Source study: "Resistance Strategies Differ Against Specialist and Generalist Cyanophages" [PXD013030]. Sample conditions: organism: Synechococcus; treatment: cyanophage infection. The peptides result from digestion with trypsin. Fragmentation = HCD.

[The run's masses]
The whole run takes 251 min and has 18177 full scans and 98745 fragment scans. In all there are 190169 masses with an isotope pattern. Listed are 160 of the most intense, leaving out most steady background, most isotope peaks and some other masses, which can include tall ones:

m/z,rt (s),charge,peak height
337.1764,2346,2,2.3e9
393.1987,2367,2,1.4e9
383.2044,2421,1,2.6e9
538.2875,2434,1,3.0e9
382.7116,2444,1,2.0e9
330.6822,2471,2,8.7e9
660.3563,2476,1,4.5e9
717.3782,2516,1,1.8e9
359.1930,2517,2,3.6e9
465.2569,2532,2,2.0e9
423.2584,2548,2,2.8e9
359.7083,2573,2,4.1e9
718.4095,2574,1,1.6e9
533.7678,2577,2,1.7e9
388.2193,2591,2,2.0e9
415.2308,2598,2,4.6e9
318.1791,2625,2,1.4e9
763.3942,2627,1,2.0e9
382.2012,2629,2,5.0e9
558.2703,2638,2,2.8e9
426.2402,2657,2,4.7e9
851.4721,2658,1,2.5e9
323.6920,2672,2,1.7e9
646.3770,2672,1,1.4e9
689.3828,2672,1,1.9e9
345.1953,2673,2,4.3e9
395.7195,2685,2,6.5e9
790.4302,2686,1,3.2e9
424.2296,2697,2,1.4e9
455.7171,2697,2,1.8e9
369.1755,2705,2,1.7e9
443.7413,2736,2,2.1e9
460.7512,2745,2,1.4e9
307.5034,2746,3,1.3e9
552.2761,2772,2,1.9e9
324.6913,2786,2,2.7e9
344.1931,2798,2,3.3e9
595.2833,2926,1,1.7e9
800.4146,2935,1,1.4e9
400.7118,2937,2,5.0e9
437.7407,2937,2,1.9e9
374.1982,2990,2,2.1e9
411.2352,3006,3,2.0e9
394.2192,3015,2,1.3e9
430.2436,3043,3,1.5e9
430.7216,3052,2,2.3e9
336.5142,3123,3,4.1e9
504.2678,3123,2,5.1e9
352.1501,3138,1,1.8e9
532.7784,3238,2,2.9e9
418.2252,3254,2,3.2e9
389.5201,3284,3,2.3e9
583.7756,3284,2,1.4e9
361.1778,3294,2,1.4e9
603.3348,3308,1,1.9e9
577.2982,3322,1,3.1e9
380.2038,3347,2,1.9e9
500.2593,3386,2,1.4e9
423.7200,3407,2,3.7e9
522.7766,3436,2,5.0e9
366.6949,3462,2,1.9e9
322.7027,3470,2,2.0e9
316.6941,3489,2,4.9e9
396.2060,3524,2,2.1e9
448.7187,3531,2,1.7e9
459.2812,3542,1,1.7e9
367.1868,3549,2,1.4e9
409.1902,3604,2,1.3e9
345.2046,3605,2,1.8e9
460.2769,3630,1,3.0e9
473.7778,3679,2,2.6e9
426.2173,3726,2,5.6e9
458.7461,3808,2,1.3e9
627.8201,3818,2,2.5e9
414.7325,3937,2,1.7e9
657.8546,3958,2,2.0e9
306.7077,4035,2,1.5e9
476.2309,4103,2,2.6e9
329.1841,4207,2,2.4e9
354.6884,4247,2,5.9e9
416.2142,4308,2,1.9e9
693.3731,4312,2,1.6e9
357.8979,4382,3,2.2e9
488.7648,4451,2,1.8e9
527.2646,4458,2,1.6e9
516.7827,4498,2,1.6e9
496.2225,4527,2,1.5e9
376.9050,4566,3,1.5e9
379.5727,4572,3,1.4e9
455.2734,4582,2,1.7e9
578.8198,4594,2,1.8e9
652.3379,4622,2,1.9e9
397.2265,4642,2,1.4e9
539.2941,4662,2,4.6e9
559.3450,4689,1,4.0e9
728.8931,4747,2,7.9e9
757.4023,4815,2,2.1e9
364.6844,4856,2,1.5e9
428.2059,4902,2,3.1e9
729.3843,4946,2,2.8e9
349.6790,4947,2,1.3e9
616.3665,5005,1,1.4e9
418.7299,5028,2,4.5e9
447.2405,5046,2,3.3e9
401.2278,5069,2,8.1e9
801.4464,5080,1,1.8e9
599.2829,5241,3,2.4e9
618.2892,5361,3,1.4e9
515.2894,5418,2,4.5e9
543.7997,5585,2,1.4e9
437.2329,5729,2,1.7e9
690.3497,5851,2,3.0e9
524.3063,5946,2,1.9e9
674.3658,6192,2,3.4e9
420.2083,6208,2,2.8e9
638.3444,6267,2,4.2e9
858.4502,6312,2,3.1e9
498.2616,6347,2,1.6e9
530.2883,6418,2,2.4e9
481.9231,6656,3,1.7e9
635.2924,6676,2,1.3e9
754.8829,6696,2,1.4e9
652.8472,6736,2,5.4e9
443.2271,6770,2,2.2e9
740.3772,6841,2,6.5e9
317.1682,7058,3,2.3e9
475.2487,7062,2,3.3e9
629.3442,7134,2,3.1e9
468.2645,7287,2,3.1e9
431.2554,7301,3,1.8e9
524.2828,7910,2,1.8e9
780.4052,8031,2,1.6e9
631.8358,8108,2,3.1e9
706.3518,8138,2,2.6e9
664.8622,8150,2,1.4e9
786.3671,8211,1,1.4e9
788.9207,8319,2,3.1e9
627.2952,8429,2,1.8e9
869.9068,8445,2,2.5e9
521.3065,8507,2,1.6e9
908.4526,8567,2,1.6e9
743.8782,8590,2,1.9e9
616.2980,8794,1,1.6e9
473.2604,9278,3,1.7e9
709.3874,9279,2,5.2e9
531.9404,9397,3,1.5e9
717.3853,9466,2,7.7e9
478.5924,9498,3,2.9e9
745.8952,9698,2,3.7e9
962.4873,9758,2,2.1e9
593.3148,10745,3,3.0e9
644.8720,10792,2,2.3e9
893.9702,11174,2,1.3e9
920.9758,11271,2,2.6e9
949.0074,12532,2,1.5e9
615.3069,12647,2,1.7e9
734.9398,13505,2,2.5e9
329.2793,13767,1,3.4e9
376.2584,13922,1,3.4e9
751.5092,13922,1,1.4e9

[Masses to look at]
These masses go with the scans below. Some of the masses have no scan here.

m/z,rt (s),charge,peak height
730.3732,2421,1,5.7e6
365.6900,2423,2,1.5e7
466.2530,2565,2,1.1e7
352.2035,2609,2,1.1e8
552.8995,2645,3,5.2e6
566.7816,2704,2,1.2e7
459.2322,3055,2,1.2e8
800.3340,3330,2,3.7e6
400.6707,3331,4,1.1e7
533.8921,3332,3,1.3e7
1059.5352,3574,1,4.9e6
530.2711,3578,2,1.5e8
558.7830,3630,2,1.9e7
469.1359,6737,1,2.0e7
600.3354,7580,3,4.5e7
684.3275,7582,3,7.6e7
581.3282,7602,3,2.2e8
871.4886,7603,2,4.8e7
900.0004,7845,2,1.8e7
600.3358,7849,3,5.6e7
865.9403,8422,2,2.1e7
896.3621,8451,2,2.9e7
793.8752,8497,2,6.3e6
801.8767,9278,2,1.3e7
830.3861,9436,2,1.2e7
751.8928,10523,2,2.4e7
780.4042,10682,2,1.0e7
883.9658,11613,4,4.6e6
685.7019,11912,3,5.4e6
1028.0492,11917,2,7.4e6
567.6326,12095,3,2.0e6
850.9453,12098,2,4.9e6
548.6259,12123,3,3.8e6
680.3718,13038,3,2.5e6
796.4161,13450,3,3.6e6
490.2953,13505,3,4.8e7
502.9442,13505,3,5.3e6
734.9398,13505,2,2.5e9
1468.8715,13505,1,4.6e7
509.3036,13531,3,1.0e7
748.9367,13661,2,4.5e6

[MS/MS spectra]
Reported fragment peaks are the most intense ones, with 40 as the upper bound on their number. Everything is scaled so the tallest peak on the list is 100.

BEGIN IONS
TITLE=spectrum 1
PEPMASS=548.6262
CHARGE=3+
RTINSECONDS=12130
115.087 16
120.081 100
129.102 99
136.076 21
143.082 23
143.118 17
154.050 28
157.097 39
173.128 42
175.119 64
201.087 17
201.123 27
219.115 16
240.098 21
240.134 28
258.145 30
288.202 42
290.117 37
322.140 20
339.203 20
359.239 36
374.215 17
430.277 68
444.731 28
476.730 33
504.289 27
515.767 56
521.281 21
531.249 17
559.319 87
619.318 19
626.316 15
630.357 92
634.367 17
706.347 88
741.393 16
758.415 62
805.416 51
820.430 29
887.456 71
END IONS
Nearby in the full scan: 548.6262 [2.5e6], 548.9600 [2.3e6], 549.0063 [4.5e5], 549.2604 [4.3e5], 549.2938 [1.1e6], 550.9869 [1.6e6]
Peak assignments:
- y1, 175.119
- y2, 288.202
- y3, 359.239
- y4, 430.277
- y5, 559.319
- y6, 630.357
- y7, 758.415
- y8, 887.456
- b2, 157.097
- b3, 258.145
- y7-17, 741.393
- b3-18, 240.134
- b4-18, 339.203
- b7-18, 626.316
- a2, 129.102
- internal-AA-28, 115.087
- internal-AA, 143.082
- internal-VT-28, 173.128
- internal-AE, 201.087
- internal-VT, 201.123
Peptide call: GVTVADTIEQAEAAIR [confident]

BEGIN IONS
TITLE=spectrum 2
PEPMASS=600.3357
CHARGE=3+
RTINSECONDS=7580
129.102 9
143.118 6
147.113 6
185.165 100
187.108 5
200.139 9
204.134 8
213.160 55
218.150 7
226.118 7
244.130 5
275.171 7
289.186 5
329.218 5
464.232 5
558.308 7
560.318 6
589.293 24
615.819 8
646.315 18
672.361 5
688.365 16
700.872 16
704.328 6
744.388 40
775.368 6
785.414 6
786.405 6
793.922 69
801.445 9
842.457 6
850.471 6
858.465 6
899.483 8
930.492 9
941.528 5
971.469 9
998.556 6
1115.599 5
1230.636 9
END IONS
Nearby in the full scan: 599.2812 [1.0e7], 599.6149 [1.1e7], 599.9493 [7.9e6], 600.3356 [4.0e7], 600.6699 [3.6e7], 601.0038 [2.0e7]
Peak assignments:
- y1, 147.113
- y2, 218.150
- y3, 289.186
- y6, 589.293
- y7, 688.365
- y8, 801.445
- y9, 930.492
- y10, 1115.599
- y10^2+, 558.308
- y11, 1230.636
- y11^2+, 615.819
- y12^2+, 672.361
- y13^2+, 700.872
- y14^2+, 744.388
- y15^2+, 793.922
- y16^2+, 850.471
- b2, 213.160
- b9, 998.556
- y1-18, 129.102
- y2-18, 200.139
- y15-17^2+, 785.414
- a2, 185.165
- internal-VS, 187.108
- internal-VSG-18, 226.118
- internal-VSG, 244.130
Peptide call: VIVSGIDK[+57.0215]ELVGNEAAK [likely]

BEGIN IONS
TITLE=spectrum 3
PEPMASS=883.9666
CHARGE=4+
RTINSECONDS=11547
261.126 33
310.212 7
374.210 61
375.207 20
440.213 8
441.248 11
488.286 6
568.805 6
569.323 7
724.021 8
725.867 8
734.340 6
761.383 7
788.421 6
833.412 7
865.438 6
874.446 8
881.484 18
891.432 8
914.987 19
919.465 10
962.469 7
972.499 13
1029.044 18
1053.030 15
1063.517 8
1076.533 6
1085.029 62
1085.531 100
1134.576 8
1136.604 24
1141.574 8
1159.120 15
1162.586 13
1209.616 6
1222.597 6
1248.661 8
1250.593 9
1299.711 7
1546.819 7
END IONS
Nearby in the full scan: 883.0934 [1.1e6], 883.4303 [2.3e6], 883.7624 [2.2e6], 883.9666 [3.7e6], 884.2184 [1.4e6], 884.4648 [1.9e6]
Peak assignments:
- y9, 881.484
- y9^2+, 441.248
- y12, 1136.604
- y12^2+, 568.805
- y17^2+, 788.421
- b12, 1209.616
- b9-17, 865.438
- b10-17, 962.469
Peptide call: NLPGQAVMAPVMPAPVAAAVAPAAAEPASPPPAATATR picked at isotope +1 [possible]

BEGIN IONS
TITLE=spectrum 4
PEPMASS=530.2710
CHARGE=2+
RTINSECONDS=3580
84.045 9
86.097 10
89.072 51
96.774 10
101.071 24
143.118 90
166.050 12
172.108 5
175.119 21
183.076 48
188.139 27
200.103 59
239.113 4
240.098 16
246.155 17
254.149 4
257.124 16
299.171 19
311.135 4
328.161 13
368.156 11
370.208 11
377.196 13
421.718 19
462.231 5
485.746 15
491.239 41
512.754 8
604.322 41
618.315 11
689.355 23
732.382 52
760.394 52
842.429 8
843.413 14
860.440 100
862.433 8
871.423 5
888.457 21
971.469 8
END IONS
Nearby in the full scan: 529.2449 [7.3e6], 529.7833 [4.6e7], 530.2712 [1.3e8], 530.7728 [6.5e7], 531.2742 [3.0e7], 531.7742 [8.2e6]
Peak assignments:
- y1, 175.119
- y2, 246.155
- y3, 377.196
- y4, 491.239
- y5, 604.322
- y6, 732.382
- y7, 860.440
- b2, 200.103
- b3, 328.161
- y7-17, 843.413
- y8-17, 971.469
- b2-17, 183.076
- b3-17, 311.135
- a2, 172.108
- internal-QQ, 257.124
- internal-QQL, 370.208
- Imm-Q-17, 84.045
- Imm-L/I, 86.097
- Imm-Q, 101.071
Peptide call: AQQQLNMAR [confident]

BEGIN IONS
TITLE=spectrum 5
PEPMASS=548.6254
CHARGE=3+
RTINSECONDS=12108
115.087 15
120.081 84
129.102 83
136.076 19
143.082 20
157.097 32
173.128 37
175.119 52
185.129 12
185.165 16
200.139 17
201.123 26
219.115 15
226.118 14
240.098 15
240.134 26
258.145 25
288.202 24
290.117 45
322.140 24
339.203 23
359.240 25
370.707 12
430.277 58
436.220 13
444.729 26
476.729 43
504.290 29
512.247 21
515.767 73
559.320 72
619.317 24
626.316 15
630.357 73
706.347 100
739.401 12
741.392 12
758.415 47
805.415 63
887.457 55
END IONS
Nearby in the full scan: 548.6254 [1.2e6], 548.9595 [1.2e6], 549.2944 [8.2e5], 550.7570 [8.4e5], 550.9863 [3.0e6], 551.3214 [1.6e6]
Same precursor as scan 1 and at about the same time. The peaks in common include scan 1's y1, y2, y3, y4, y5, y6, y7 and y8.
Peak assignments:
- y1, 175.119
- y2, 288.202
- y3, 359.240
- y4, 430.277
- y5, 559.320
- y6, 630.357
- y7, 758.415
- y8, 887.457
- b2, 157.097
- b3, 258.145
- y7-17, 741.392
- y7-18^2+, 370.707
- b3-18, 240.134
- b4-18, 339.203
- b7-18, 626.316
- b8-18, 739.401
- a2, 129.102
- internal-AA-28, 115.087
- internal-AA, 143.082
- internal-VT-28, 173.128
- internal-AI, 185.129
- internal-VT, 201.123
Peptide call: GVTVADTIEQAEAAIR [confident]

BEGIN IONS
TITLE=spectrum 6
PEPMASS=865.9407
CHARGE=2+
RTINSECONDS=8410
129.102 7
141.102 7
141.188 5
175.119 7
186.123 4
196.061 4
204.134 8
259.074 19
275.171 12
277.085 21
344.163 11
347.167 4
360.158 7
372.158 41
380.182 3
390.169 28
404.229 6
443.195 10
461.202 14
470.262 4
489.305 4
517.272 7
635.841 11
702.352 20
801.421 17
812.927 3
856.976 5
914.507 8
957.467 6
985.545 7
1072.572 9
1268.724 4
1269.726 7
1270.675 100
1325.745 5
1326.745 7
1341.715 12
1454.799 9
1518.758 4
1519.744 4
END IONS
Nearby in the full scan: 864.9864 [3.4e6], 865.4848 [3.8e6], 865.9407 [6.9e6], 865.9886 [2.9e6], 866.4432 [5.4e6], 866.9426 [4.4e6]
Peak assignments:
- y1, 175.119
- y3, 347.167
- y5, 517.272
- y7, 702.352
- y8, 801.421
- y9, 914.507
- y10, 985.545
- y11, 1072.572
- y13, 1270.675
- y13^2+, 635.841
- y14, 1341.715
- y15, 1454.799
- b2, 277.085
- b3, 390.169
- b4, 461.202
- b2-18, 259.074
- b3-18, 372.158
- b4-18, 443.195
- internal-PTSAI, 470.262
Peptide call: EM[+15.9949]LAPTSAIVGQGLGDR [confident]

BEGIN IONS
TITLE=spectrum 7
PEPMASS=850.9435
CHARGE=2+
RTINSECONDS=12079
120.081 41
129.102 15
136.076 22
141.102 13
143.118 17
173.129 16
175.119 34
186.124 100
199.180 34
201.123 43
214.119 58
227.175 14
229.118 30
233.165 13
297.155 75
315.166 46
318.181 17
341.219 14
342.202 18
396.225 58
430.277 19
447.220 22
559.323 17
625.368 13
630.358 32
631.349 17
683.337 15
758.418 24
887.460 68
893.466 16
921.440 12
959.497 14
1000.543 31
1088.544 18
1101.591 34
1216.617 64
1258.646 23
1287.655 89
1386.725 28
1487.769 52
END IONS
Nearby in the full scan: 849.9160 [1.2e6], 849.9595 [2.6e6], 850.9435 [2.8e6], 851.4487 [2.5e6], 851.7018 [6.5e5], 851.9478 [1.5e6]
Against scan 1, the neutral mass is about 57.02 Da heavier. The peaks in common include scan 1's y1, y4, y5, y6, y7 and y8. Moved by the same mass: scan 1's b2 to 214.119, b3 to 315.166.
Peak assignments:
- y1, 175.119
- y4, 430.277
- y5, 559.323
- y6, 630.358
- y7, 758.418
- y8, 887.460
- y9, 1000.543
- y10, 1101.591
- y11, 1216.617
- y12, 1287.655
- y13, 1386.725
- y14, 1487.769
- b2, 214.119
- b3, 315.166
- b3-18, 297.155
- b4-18, 396.225
- b7-18, 683.337
- a2, 186.124
- internal-VT-28, 173.129
- internal-VT, 201.123
Peptide call: [+57.0215]-GVTVADTIEQAEAAIR [likely]

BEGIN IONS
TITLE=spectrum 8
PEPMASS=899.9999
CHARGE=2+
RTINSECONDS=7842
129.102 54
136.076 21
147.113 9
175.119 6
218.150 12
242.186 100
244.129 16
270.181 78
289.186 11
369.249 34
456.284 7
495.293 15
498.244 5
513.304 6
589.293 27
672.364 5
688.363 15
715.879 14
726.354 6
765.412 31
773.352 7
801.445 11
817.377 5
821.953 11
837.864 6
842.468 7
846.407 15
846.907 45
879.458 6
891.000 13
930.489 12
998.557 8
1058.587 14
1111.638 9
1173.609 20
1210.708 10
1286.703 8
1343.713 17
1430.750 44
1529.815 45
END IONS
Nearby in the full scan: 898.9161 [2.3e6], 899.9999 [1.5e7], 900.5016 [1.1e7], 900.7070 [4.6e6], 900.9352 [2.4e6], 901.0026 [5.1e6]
Peak assignments:
- y1, 147.113
- y2, 218.150
- y3, 289.186
- y6, 589.293
- y7, 688.363
- y8, 801.445
- y9, 930.489
- y10, 1058.587
- y11, 1173.609
- y12, 1286.703
- y13, 1343.713
- y13^2+, 672.364
- y14, 1430.750
- y14^2+, 715.879
- y15, 1529.815
- y15^2+, 765.412
- y16^2+, 821.953
- b2, 270.181
- b3, 369.249
- b4, 456.284
- b5, 513.304
- b9, 998.557
- b10, 1111.638
- b11, 1210.708
- b5-18, 495.293
- a1, 129.102
- a2, 242.186
- parent-18^2+, 891.000
- internal-DK, 244.129
Peptide call: [+57.0215]-VIVSGIDKELVGNEAAK [likely]

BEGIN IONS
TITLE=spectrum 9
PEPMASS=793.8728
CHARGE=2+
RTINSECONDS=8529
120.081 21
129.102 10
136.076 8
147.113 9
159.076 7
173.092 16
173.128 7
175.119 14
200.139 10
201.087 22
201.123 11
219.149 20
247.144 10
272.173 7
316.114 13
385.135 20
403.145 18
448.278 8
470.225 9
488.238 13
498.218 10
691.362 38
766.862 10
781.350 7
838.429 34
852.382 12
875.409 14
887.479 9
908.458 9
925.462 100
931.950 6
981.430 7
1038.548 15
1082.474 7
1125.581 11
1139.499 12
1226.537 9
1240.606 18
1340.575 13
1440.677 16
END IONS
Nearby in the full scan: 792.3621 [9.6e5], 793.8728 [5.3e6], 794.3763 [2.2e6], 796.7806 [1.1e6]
Peak assignments: no assignments
Peptide call: unassigned

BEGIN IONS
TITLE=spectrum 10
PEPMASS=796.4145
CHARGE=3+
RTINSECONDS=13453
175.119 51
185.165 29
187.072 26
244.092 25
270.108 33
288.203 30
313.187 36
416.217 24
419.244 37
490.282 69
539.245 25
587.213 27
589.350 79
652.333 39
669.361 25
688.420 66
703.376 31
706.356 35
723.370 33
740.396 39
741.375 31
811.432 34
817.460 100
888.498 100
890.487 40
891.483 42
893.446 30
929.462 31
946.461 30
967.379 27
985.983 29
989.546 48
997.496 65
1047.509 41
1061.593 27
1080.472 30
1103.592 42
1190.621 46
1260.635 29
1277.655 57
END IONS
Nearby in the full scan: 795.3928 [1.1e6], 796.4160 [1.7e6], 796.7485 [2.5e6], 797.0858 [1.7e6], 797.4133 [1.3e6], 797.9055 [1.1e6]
Peak assignments:
- y1, 175.119
- y2, 288.203
- y3, 419.244
- y4, 490.282
- y5, 589.350
- y6, 688.420
- y7, 817.460
- y8, 888.498
- y9, 989.546
- y10, 1103.592
- y11, 1190.621
- y12, 1277.655
- b3, 313.187
- b6, 669.361
- b7, 740.396
- b8, 811.432
- b10, 997.496
- y12-17, 1260.635
- b5-17, 539.245
- b6-17, 652.333
- b7-17, 723.370
- internal-GE, 187.072
- internal-DQ, 244.092
Peptide call: QAIDQLAAGELSSNTAEVVAMLR [confident]

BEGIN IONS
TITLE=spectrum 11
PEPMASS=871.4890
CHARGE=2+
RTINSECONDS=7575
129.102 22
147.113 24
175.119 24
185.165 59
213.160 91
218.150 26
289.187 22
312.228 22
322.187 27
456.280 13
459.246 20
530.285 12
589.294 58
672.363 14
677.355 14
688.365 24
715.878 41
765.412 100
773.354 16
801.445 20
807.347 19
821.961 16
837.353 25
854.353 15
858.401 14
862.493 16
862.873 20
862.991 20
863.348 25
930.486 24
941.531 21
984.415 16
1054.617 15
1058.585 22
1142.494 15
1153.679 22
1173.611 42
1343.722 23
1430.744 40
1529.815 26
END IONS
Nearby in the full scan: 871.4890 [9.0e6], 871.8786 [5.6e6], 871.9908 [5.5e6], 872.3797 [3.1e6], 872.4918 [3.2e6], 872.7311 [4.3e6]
Peak assignments:
- y1, 147.113
- y2, 218.150
- y3, 289.187
- y6, 589.294
- y7, 688.365
- y8, 801.445
- y9, 930.486
- y10, 1058.585
- y11, 1173.611
- y13, 1343.722
- y13^2+, 672.363
- y14, 1430.744
- y14^2+, 715.878
- y15, 1529.815
- y15^2+, 765.412
- y16^2+, 821.961
- b2, 213.160
- b3, 312.228
- b5, 456.280
- b9, 941.531
- b10, 1054.617
- b11, 1153.679
- y1-18, 129.102
- a2, 185.165
Peptide call: VIVSGIDKELVGNEAAK [confident]

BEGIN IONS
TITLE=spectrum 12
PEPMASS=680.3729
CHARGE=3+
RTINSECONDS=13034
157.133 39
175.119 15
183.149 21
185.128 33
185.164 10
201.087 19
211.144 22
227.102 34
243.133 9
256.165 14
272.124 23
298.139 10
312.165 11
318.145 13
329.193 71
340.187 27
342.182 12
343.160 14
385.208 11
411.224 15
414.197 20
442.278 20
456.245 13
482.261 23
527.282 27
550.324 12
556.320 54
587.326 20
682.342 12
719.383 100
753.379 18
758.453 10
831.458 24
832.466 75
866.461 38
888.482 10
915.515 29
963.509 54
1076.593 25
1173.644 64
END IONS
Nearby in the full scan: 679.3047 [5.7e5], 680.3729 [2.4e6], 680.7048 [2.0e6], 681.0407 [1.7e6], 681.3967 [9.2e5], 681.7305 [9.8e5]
Peak assignments:
- y1, 175.119
- y3, 329.193
- y4, 442.278
- y5, 556.320
- y6, 719.383
- y7, 832.466
- y8^2+, 482.261
- y10, 1173.644
- y10^2+, 587.326
- b2, 185.128
- b3, 256.165
- b4, 385.208
- b5, 456.245
- b6, 527.282
- b8, 753.379
- b9, 866.461
- b10, 963.509
- b11, 1076.593
- y3-17, 312.165
- a2, 157.133
- internal-LP-28, 183.149
- internal-AE, 201.087
- internal-LP, 211.144
- internal-PE, 227.102
- internal-EL, 243.133
- internal-AEA, 272.124
- internal-APE, 298.139
- internal-PEL, 340.187
- internal-PLM, 342.182
- internal-AEAA, 343.160
- internal-APEL, 411.224
- internal-PELPL, 550.324
Peptide call: AIAEAAPELPLMLYNIPGR [confident]

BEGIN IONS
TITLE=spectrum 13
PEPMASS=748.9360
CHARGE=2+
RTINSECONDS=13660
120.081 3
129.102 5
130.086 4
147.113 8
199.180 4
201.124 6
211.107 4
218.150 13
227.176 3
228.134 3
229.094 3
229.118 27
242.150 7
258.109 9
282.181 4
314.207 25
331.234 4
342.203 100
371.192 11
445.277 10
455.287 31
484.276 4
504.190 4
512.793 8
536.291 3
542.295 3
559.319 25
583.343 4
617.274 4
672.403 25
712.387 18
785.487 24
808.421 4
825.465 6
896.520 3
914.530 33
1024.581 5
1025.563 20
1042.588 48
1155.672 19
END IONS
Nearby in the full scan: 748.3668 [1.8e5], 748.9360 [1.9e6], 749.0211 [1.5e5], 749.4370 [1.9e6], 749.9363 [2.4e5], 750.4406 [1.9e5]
Peak assignments:
- y1, 147.113
- y2, 218.150
- y3, 331.234
- y4, 445.277
- y5, 559.319
- y6, 672.403
- y7, 785.487
- y8, 914.530
- y9, 1042.588
- y10, 1155.672
- b2, 229.118
- b3, 342.203
- b4, 455.287
- b5, 583.343
- b6, 712.387
- b7, 825.465
- y1-18, 129.102
- y1-17, 130.086
- y5-17, 542.295
- y8-18, 896.520
- y9-18, 1024.581
- y9-17, 1025.563
- y9-18^2+, 512.793
- b2-18, 211.107
- a2, 201.124
- a3, 314.207
- internal-LI-28, 199.180
- internal-LI, 227.176
- internal-IN, 228.134
- internal-NN, 229.094
- internal-IQ, 242.150
- internal-QE, 258.109
- internal-IQE, 371.192
- internal-LIQE, 484.276
Peptide call: [+27.9949]-TVLIQELINNIAK [likely]; T[+27.9949]VLIQELINNIAK [unlikely]
The peaks do not settle the modification site.

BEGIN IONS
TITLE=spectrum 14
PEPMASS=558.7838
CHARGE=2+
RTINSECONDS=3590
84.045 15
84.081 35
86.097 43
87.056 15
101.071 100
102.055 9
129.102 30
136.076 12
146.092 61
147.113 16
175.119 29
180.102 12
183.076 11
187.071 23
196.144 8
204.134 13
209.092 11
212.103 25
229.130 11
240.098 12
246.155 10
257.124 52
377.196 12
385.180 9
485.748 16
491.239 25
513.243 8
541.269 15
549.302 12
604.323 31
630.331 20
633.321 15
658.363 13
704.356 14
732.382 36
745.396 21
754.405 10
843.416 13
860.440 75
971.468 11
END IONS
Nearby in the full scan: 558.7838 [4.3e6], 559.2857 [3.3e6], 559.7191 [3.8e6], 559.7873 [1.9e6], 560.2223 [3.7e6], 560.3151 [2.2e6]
Relative to scan 4, the neutral mass is about 57.03 Da heavier. Shared peaks include that scan's y1, y2, y3, y4, y5, y6 and y7. Moved by the same mass: that scan's b2 to 257.124, b3 to 385.180.
Peak assignments:
- y1, 175.119
- y2, 246.155
- y3, 377.196
- y4, 491.239
- y5, 604.323
- y6, 732.382
- y7, 860.440
- b2, 257.124
- b3, 385.180
- b4, 513.243
- y7-17, 843.416
- y8-17, 971.468
- b2-17, 240.098
- a1, 101.071
- a2, 229.130
- Imm-Q-17, 84.045
- Imm-L/I, 86.097
- Imm-N, 87.056
Peptide call: [+57.0215]-AQQQLNMAR [likely]

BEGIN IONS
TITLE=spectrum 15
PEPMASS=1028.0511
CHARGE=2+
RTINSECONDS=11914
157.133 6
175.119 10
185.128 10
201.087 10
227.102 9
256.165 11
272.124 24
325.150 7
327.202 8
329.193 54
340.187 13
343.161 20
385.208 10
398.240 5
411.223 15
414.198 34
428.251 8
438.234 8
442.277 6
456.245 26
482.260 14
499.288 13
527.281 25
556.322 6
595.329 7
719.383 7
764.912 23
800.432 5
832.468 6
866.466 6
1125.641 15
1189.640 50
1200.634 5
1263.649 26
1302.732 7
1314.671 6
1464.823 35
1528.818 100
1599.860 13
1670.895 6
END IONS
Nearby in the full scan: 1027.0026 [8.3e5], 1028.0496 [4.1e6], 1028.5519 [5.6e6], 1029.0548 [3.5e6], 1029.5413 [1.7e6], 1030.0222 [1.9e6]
Relative to scan 12, this peptide measures about 15.99 Da heavier. The peaks in common include that scan's b6, b9, y1, y3, y4, y5, y6 and y7. Shifted by that mass, divided by the ion's charge: scan 12's y10 to 1189.640, y10^2+ to 595.329.
Peak assignments:
- y1, 175.119
- y3, 329.193
- y4, 442.277
- y5, 556.322
- y6, 719.383
- y7, 832.468
- y10, 1189.640
- y10^2+, 595.329
- y11, 1302.732
- y13, 1528.818
- y13^2+, 764.912
- y14, 1599.860
- y14^2+, 800.432
- y15, 1670.895
- b2, 185.128
- b3, 256.165
- b4, 385.208
- b5, 456.245
- b6, 527.281
- b9, 866.466
- y10-64, 1125.641
- y13-64, 1464.823
- b5-18, 438.234
- a2, 157.133
- a5, 428.251
- a6, 499.288
- internal-AE, 201.087
- internal-PE, 227.102
- internal-AEA, 272.124
- internal-PEL, 340.187
- internal-AEAA, 343.161
- internal-APEL, 411.223
Peptide call: AIAEAAPELPLM[+15.9949]LYNIPGR [confident]

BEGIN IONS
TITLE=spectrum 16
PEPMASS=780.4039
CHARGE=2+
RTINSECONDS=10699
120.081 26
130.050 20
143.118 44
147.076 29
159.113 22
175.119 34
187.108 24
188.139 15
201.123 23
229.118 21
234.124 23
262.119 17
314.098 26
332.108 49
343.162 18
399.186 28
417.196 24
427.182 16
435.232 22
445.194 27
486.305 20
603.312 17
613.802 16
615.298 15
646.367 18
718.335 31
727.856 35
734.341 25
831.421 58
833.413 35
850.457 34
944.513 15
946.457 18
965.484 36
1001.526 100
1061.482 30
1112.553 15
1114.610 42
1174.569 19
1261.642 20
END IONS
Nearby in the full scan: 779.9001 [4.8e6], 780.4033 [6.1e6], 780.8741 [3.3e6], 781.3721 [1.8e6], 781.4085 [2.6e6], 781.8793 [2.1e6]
Peak assignments: no assignments
Peptide call: no peptide assigned

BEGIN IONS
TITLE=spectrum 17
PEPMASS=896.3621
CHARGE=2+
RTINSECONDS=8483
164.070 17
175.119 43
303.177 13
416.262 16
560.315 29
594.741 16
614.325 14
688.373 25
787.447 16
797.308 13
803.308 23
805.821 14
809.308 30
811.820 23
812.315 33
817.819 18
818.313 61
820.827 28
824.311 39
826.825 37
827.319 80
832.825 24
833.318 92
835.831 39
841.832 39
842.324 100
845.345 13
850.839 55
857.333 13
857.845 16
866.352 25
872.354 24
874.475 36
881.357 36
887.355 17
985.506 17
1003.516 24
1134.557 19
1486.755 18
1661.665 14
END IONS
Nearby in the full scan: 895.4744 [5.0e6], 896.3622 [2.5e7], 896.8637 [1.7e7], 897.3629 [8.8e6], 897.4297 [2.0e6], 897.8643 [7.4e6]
Peak assignments: no assignments
Peptide call: unknown

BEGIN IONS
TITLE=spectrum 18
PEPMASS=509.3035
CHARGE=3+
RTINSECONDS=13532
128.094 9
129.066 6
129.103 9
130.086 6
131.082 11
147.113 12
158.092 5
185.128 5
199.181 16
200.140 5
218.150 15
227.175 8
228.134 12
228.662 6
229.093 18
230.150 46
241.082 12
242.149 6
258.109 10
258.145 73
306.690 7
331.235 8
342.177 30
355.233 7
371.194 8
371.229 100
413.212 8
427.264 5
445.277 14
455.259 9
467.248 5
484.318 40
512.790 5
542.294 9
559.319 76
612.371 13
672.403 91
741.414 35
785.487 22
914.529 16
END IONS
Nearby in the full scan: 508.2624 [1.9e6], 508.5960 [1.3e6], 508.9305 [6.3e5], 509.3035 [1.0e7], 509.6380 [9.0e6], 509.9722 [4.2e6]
Peak assignments:
- y1, 147.113
- y2, 218.150
- y3, 331.235
- y4, 445.277
- y5, 559.319
- y6, 672.403
- y7, 785.487
- y8, 914.529
- b2, 258.145
- b3, 371.229
- b5, 612.371
- b6, 741.414
- y1-18, 129.103
- y1-17, 130.086
- y2-18, 200.140
- y4-18, 427.264
- y5-17, 542.294
- y9-18^2+, 512.790
- a1, 131.082
- a2, 230.150
- internal-IA, 185.128
- internal-LI-28, 199.181
- internal-LI, 227.175
- internal-IN, 228.134
- internal-NN, 229.093
- internal-IQ, 242.149
- internal-QE, 258.109
- internal-INN, 342.177
- internal-LIQ, 355.233
- internal-IQE, 371.194
- internal-NNIA, 413.212
- internal-LINN, 455.259
Peptide call: [+57.0215]-TVLIQELINNIAK [likely]

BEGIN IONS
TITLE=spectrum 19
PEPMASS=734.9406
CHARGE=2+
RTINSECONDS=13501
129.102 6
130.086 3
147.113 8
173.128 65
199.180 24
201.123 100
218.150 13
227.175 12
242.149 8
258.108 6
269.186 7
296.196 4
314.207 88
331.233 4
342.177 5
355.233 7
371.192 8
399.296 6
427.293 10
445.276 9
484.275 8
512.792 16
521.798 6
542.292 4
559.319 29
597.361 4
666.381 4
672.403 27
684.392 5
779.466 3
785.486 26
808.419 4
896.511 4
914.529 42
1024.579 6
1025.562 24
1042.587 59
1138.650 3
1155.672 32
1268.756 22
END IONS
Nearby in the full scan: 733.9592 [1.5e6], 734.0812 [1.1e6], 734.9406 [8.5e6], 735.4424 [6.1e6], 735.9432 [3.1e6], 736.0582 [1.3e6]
Peak assignments:
- y1, 147.113
- y2, 218.150
- y3, 331.233
- y4, 445.276
- y5, 559.319
- y6, 672.403
- y7, 785.486
- y8, 914.529
- y9, 1042.587
- y9^2+, 521.798
- y10, 1155.672
- y11, 1268.756
- b2, 201.123
- b3, 314.207
- b4, 427.293
- b6, 684.392
- b10, 1138.650
- y1-18, 129.102
- y1-17, 130.086
- y5-17, 542.292
- y8-18, 896.511
- y9-18, 1024.579
- y9-17, 1025.562
- y9-18^2+, 512.792
- b3-18, 296.196
- b6-18, 666.381
- b7-18, 779.466
- a2, 173.128
- a4, 399.296
- internal-LI-28, 199.180
- internal-LI, 227.175
- internal-IQ, 242.149
- internal-QE, 258.108
- internal-INN, 342.177
- internal-LIQ, 355.233
- internal-IQE, 371.192
- internal-LIQE, 484.275
Peptide call: TVLIQELINNIAK [confident]

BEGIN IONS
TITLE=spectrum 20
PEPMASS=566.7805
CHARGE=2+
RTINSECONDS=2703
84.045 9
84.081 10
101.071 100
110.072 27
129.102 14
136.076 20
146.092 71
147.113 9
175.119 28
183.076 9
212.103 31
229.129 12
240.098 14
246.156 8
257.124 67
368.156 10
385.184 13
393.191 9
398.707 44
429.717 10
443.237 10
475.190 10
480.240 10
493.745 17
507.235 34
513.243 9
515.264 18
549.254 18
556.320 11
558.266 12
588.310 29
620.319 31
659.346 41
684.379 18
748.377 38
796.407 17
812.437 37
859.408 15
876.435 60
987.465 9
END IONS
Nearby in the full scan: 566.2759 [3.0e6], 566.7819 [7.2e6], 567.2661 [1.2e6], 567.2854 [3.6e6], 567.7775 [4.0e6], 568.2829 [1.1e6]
Peak assignments:
- y1, 175.119
- y2, 246.156
- y3, 393.191
- y4, 507.235
- y5, 620.319
- y6, 748.377
- y7, 876.435
- b2, 257.124
- b3, 385.184
- b4, 513.243
- y4-64, 443.237
- y5-64, 556.320
- y6-64, 684.379
- y7-64, 812.437
- y7-17, 859.408
- y8-17, 987.465
- b2-17, 240.098
- b3-17, 368.156
- a1, 101.071
- a2, 229.129
- parent-17^2+, 558.266
- Imm-Q-17, 84.045
Peptide call: [+57.0215]-AQQQLNM[+15.9949]AR [likely]

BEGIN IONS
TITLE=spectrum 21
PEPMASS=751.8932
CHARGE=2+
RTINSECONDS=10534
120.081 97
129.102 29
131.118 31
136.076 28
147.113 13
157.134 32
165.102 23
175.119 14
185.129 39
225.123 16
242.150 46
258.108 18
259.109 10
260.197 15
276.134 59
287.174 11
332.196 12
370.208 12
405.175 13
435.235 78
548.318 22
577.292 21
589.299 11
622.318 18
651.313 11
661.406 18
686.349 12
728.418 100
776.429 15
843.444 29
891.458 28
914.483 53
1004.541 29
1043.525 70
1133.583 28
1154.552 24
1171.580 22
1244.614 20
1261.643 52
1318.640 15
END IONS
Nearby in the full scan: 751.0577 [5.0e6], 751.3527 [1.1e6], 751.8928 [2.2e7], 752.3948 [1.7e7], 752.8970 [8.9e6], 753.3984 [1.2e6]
Peak assignments:
- y1, 175.119
- y3, 435.235
- y4, 548.318
- y5, 661.406
- y6, 776.429
- y7, 891.458
- y8, 1004.541
- y9, 1133.583
- y10, 1261.643
- b2, 242.150
- b3, 370.208
- y10-17, 1244.614
- y10-18^2+, 622.318
- y11-18^2+, 686.349
- b2-17, 225.123
- Imm-Y, 136.076
Peptide call: LQQELDDLLPYR [confident]

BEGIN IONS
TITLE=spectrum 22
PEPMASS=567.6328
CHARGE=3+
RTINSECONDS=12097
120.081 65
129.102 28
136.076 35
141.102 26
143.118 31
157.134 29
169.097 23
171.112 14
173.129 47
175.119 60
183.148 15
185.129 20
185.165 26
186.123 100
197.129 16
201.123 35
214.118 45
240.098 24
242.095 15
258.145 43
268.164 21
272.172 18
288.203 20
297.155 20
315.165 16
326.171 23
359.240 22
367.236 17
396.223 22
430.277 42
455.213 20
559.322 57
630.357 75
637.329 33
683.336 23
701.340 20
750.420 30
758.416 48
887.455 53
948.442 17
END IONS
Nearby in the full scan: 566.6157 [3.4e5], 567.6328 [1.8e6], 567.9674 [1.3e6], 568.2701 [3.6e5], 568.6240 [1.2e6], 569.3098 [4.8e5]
Compared with scan 1, this peptide measures about 57.02 Da heavier. Recurring here: scan 1's y1, y2, y3, y4, y5, y6, y7 and y8. Moved by the same mass: scan 1's b2 to 214.118, b3 to 315.165.
Peak assignments:
- y1, 175.119
- y2, 288.203
- y3, 359.240
- y4, 430.277
- y5, 559.322
- y6, 630.357
- y7, 758.416
- y8, 887.455
- b2, 214.118
- b3, 315.165
- b7, 701.340
- b3-18, 297.155
- b4-18, 396.223
- b7-18, 683.336
- a2, 186.123
- internal-VA-28, 143.118
- internal-AI-28, 157.134
- internal-VA, 171.112
- internal-VT-28, 173.129
- internal-AI, 185.129
- internal-VT, 201.123
Peptide call: [+57.0215]-GVTVADTIEQAEAAIR [likely]

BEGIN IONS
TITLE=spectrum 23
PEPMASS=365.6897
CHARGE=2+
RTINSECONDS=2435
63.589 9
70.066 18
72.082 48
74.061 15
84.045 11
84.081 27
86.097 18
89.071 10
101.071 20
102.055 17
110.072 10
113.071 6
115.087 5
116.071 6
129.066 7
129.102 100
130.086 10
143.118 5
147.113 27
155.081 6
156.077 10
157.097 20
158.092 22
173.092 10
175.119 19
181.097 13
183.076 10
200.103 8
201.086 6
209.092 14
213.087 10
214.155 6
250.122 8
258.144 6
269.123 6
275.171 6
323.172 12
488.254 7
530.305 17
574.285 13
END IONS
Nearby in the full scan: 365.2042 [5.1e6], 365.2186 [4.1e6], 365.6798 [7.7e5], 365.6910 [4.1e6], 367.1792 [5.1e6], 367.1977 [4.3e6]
Peak assignments:
- y1, 147.113
- y2, 275.171
- y5, 574.285
- b2, 157.097
- y1-17, 130.086
- y2-17, 258.144
- b4-18, 323.172
- a2, 129.102
- internal-PD, 213.087
- Imm-P, 70.066
- Imm-V, 72.082
- Imm-Q-17, 84.045
- Imm-K-17, 84.081
- Imm-Q, 101.071
Peptide call: GVSPDQK [probable]

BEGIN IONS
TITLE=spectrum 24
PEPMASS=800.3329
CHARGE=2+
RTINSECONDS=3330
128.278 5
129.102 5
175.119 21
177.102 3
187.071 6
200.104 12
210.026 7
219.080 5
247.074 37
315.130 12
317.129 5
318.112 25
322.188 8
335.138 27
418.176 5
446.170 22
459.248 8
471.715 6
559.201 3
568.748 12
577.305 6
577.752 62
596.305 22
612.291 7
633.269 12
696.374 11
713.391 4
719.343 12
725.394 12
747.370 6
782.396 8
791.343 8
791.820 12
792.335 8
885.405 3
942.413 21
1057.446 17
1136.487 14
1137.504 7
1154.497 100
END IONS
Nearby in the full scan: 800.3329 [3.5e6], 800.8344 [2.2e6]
Peak assignments:
- y1, 175.119
- y2, 322.188
- y3, 459.248
- y4, 596.305
- y7, 885.405
- y8, 942.413
- y8^2+, 471.715
- y9, 1057.446
- y10, 1154.497
- y10^2+, 577.752
- b2, 247.074
- b3, 318.112
- b4, 446.170
- y10-18, 1136.487
- y10-18^2+, 568.748
- y11-17^2+, 633.269
- a2, 219.080
- a4, 418.176
- parent-17^2+, 791.820
- internal-DA, 187.071
- internal-AQ, 200.104
- internal-DAQ, 315.130
- internal-PN[+0.9840]GSSD, 559.201
Peptide call: MDAQPN[+0.9840]GSSDHHFR [confident]

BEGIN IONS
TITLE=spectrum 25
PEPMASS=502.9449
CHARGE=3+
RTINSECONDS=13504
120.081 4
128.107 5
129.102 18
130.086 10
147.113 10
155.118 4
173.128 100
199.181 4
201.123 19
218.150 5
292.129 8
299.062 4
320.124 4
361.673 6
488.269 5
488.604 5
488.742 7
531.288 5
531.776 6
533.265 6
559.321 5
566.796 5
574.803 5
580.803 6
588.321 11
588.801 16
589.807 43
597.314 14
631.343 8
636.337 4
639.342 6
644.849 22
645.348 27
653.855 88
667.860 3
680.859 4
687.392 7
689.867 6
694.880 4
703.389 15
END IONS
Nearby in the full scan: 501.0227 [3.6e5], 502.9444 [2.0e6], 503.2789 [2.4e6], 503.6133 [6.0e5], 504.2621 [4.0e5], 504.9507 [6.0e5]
Relative to scan 19, this peptide measures about 37.95 Da heavier. The peaks in common include scan 19's b2, y1, y2 and y5.
Peak assignments:
- y1, 147.113
- y2, 218.150
- y5, 559.321
- y10^2+, 597.314
- y11^2+, 653.855
- y12^2+, 703.389
- b2, 201.123
- y1-18, 129.102
- y1-17, 130.086
- y10-17^2+, 588.801
- y11-18^2+, 644.849
- y11-17^2+, 645.348
- y12-17^2+, 694.880
- a2, 173.128
Peptide call: TVLIQELINNIAK with a calcium ion in place of two protons (+37.947 Da) (unlocalised) [probable]

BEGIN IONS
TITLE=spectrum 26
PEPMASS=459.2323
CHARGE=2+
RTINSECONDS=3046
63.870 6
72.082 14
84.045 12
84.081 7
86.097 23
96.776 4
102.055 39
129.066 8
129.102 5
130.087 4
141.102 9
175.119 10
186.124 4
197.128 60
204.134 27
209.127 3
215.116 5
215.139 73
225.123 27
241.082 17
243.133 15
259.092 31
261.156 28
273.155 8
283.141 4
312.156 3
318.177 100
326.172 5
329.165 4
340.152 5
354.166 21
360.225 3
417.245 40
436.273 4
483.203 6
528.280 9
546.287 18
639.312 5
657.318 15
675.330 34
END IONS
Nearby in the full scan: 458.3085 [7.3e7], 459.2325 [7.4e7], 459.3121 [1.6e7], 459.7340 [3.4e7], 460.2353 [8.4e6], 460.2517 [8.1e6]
Peak assignments: no assignments
Peptide call: not identified

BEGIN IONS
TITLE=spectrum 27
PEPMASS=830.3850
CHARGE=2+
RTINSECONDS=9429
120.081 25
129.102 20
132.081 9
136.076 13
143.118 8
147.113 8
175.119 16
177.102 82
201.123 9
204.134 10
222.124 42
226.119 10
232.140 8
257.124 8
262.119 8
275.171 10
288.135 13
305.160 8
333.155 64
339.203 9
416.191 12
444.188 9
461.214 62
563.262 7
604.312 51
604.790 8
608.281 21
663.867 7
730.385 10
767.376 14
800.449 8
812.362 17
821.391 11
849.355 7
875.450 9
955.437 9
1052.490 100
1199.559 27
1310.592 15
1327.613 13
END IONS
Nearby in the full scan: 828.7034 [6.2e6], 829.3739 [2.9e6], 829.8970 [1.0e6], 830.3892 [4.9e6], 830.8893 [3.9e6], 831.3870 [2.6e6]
Peak assignments:
- y1, 147.113
- y2, 204.134
- y3, 275.171
- y6, 604.312
- y7, 767.376
- y9, 955.437
- y10, 1052.490
- y11, 1199.559
- y12, 1327.613
- b2, 333.155
- b3, 461.214
- b4, 608.281
- y1-18, 129.102
- y12-17, 1310.592
- b3-17, 444.188
- a1, 177.102
- a2, 305.160
- internal-QQ, 257.124
- Imm-F, 120.081
- Imm-Y, 136.076
Peptide call: [+57.0215]-FQQFPGMYPTMAGK [likely]

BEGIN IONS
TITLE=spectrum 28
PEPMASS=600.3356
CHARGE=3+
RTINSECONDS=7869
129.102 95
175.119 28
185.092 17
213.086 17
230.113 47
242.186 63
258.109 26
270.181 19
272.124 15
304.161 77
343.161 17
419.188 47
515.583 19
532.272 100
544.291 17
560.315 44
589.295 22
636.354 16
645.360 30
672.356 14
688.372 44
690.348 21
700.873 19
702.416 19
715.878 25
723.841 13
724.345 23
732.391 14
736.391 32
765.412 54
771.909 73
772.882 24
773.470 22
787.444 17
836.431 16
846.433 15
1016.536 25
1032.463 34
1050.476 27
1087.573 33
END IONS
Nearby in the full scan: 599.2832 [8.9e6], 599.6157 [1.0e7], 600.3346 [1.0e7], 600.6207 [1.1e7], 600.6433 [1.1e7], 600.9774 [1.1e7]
Peak assignments:
- y5, 532.272
- y6, 589.295
- y13^2+, 672.356
- y14^2+, 715.878
- y15^2+, 765.412
- b2, 270.181
- a1, 129.102
- a2, 242.186
- internal-EAA, 272.124
Peptide call: [+57.0215]-VIVSGIDKELVGNEAAK [unlikely]

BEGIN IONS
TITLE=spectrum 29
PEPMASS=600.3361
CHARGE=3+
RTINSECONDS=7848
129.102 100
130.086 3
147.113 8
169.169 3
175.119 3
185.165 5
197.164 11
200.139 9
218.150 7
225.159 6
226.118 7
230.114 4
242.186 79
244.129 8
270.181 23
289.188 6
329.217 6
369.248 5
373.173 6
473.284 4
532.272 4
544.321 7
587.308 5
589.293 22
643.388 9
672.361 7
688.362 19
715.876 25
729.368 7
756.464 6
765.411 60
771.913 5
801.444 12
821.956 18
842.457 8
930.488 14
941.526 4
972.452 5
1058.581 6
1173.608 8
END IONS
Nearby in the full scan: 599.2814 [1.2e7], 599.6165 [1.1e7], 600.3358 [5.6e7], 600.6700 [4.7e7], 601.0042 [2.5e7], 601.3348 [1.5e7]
Compared with scan 11, this peptide measures about 57.02 Da heavier. Shared peaks include that scan's y8, y9, y10, y11, y13^2+, y14^2+, y15^2+ and y16^2+. Moved by the same mass: that scan's b2 to 270.181, b3 to 369.248.
Peak assignments:
- y1, 147.113
- y2, 218.150
- y3, 289.188
- y5, 532.272
- y6, 589.293
- y7, 688.362
- y8, 801.444
- y9, 930.488
- y10, 1058.581
- y11, 1173.608
- y11^2+, 587.308
- y13^2+, 672.361
- y14^2+, 715.876
- y15^2+, 765.411
- y16^2+, 821.956
- b2, 270.181
- b3, 369.248
- y1-17, 130.086
- y2-18, 200.139
- a1, 129.102
- a2, 242.186
- internal-DK, 244.129
- internal-DKE, 373.173
Peptide call: [+57.0215]-VIVSGIDKELVGNEAAK [probable]

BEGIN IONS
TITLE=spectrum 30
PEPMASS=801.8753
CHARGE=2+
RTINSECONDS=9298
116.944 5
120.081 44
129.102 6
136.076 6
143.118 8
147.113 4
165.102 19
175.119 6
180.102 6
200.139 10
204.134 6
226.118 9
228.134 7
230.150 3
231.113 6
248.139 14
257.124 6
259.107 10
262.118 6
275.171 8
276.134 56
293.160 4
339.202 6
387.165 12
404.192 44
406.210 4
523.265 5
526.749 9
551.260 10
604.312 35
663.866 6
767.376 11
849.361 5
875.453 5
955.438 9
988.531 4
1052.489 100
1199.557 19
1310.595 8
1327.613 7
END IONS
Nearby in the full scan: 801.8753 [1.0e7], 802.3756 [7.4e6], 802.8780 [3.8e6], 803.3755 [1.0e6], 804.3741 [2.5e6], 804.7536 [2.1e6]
Peak assignments:
- y1, 147.113
- y2, 204.134
- y3, 275.171
- y4, 406.210
- y6, 604.312
- y7, 767.376
- y9, 955.438
- y10, 1052.489
- y10^2+, 526.749
- y11, 1199.557
- y12, 1327.613
- b2, 276.134
- b3, 404.192
- b4, 551.260
- y1-18, 129.102
- b2-17, 259.107
- b3-17, 387.165
- a2, 248.139
- a4, 523.265
- internal-QQ, 257.124
- Imm-F, 120.081
- Imm-Y, 136.076
Peptide call: FQQFPGMYPTMAGK [confident]

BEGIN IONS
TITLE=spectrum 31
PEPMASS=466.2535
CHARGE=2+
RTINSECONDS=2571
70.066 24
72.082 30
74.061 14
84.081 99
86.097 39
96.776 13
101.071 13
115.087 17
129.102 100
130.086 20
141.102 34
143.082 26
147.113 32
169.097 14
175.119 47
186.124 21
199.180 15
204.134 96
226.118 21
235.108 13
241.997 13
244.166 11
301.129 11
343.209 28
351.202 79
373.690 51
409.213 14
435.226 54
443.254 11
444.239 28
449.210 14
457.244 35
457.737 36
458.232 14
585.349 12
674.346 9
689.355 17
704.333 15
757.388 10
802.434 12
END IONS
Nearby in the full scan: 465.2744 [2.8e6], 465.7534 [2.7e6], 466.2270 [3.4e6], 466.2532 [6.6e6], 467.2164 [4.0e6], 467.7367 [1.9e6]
Peak assignments: no assignments
Peptide call: unidentified

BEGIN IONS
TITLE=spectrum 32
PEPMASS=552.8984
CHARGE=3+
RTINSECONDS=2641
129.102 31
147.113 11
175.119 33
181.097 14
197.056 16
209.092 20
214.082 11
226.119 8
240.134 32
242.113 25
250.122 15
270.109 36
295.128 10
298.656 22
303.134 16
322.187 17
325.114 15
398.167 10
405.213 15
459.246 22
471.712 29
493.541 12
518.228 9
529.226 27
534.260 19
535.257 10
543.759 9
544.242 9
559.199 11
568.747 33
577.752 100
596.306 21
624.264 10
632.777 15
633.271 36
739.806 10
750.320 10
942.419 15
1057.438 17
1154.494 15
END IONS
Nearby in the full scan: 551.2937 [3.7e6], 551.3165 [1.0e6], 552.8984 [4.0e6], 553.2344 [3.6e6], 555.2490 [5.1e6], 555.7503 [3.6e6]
Against scan 24, this peptide measures about 57.02 Da heavier. Shared peaks include that scan's y1, y2, y3, y4, y8 and y8^2+.
Peak assignments:
- y1, 175.119
- y2, 322.187
- y3, 459.246
- y4, 596.306
- y4^2+, 298.656
- y8, 942.419
- y8^2+, 471.712
- y10-17^2+, 568.747
- y11-17^2+, 632.777
Peptide call: [+42.0106]-M[+15.9949]DAQPNGSSDHHFR [probable]

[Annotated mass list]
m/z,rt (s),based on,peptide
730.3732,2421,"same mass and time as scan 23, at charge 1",GVSPDQK
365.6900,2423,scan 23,GVSPDQK
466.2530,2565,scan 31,unknown
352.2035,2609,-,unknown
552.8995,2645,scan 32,[+42.0106]-M[+15.9949]DAQPNGSSDHHFR
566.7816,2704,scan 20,[+57.0215]-AQQQLNM[+15.9949]AR (uncertain)
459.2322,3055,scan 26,unknown
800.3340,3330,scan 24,MDAQPN[+0.9840]GSSDHHFR
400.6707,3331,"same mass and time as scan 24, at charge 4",MDAQPN[+0.9840]GSSDHHFR
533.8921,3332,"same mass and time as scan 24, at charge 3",MDAQPN[+0.9840]GSSDHHFR
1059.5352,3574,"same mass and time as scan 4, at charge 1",AQQQLNMAR
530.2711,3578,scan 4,AQQQLNMAR
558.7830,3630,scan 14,[+57.0215]-AQQQLNMAR (uncertain)
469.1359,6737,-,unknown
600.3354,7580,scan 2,VIVSGIDK[+57.0215]ELVGNEAAK (uncertain)
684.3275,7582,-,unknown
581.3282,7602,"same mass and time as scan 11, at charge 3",VIVSGIDKELVGNEAAK
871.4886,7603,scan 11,VIVSGIDKELVGNEAAK
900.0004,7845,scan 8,[+57.0215]-VIVSGIDKELVGNEAAK (uncertain)
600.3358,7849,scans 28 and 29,[+57.0215]-VIVSGIDKELVGNEAAK
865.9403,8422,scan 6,EM[+15.9949]LAPTSAIVGQGLGDR
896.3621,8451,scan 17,unknown
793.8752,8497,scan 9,unknown
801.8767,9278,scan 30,FQQFPGMYPTMAGK
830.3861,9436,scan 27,[+57.0215]-FQQFPGMYPTMAGK (uncertain)
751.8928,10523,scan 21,LQQELDDLLPYR
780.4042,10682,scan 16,unknown
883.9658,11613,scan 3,NLPGQAVMAPVMPAPVAAAVAPAAAEPASPPPAATATR picked at isotope +1 (only a guess)
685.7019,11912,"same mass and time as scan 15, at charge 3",AIAEAAPELPLM[+15.9949]LYNIPGR
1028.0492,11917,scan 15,AIAEAAPELPLM[+15.9949]LYNIPGR
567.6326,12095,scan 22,[+57.0215]-GVTVADTIEQAEAAIR (uncertain)
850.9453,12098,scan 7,[+57.0215]-GVTVADTIEQAEAAIR (uncertain)
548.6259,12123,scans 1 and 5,GVTVADTIEQAEAAIR
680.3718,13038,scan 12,AIAEAAPELPLMLYNIPGR
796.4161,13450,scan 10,QAIDQLAAGELSSNTAEVVAMLR
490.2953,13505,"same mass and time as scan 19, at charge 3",TVLIQELINNIAK
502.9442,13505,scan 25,TVLIQELINNIAK with a calcium ion in place of two protons (+37.947 Da) (unlocalised)
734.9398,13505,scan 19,TVLIQELINNIAK
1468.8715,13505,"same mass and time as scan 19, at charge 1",TVLIQELINNIAK
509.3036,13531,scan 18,[+57.0215]-TVLIQELINNIAK (uncertain)
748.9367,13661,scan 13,[+27.9949]-TVLIQELINNIAK (site uncertain)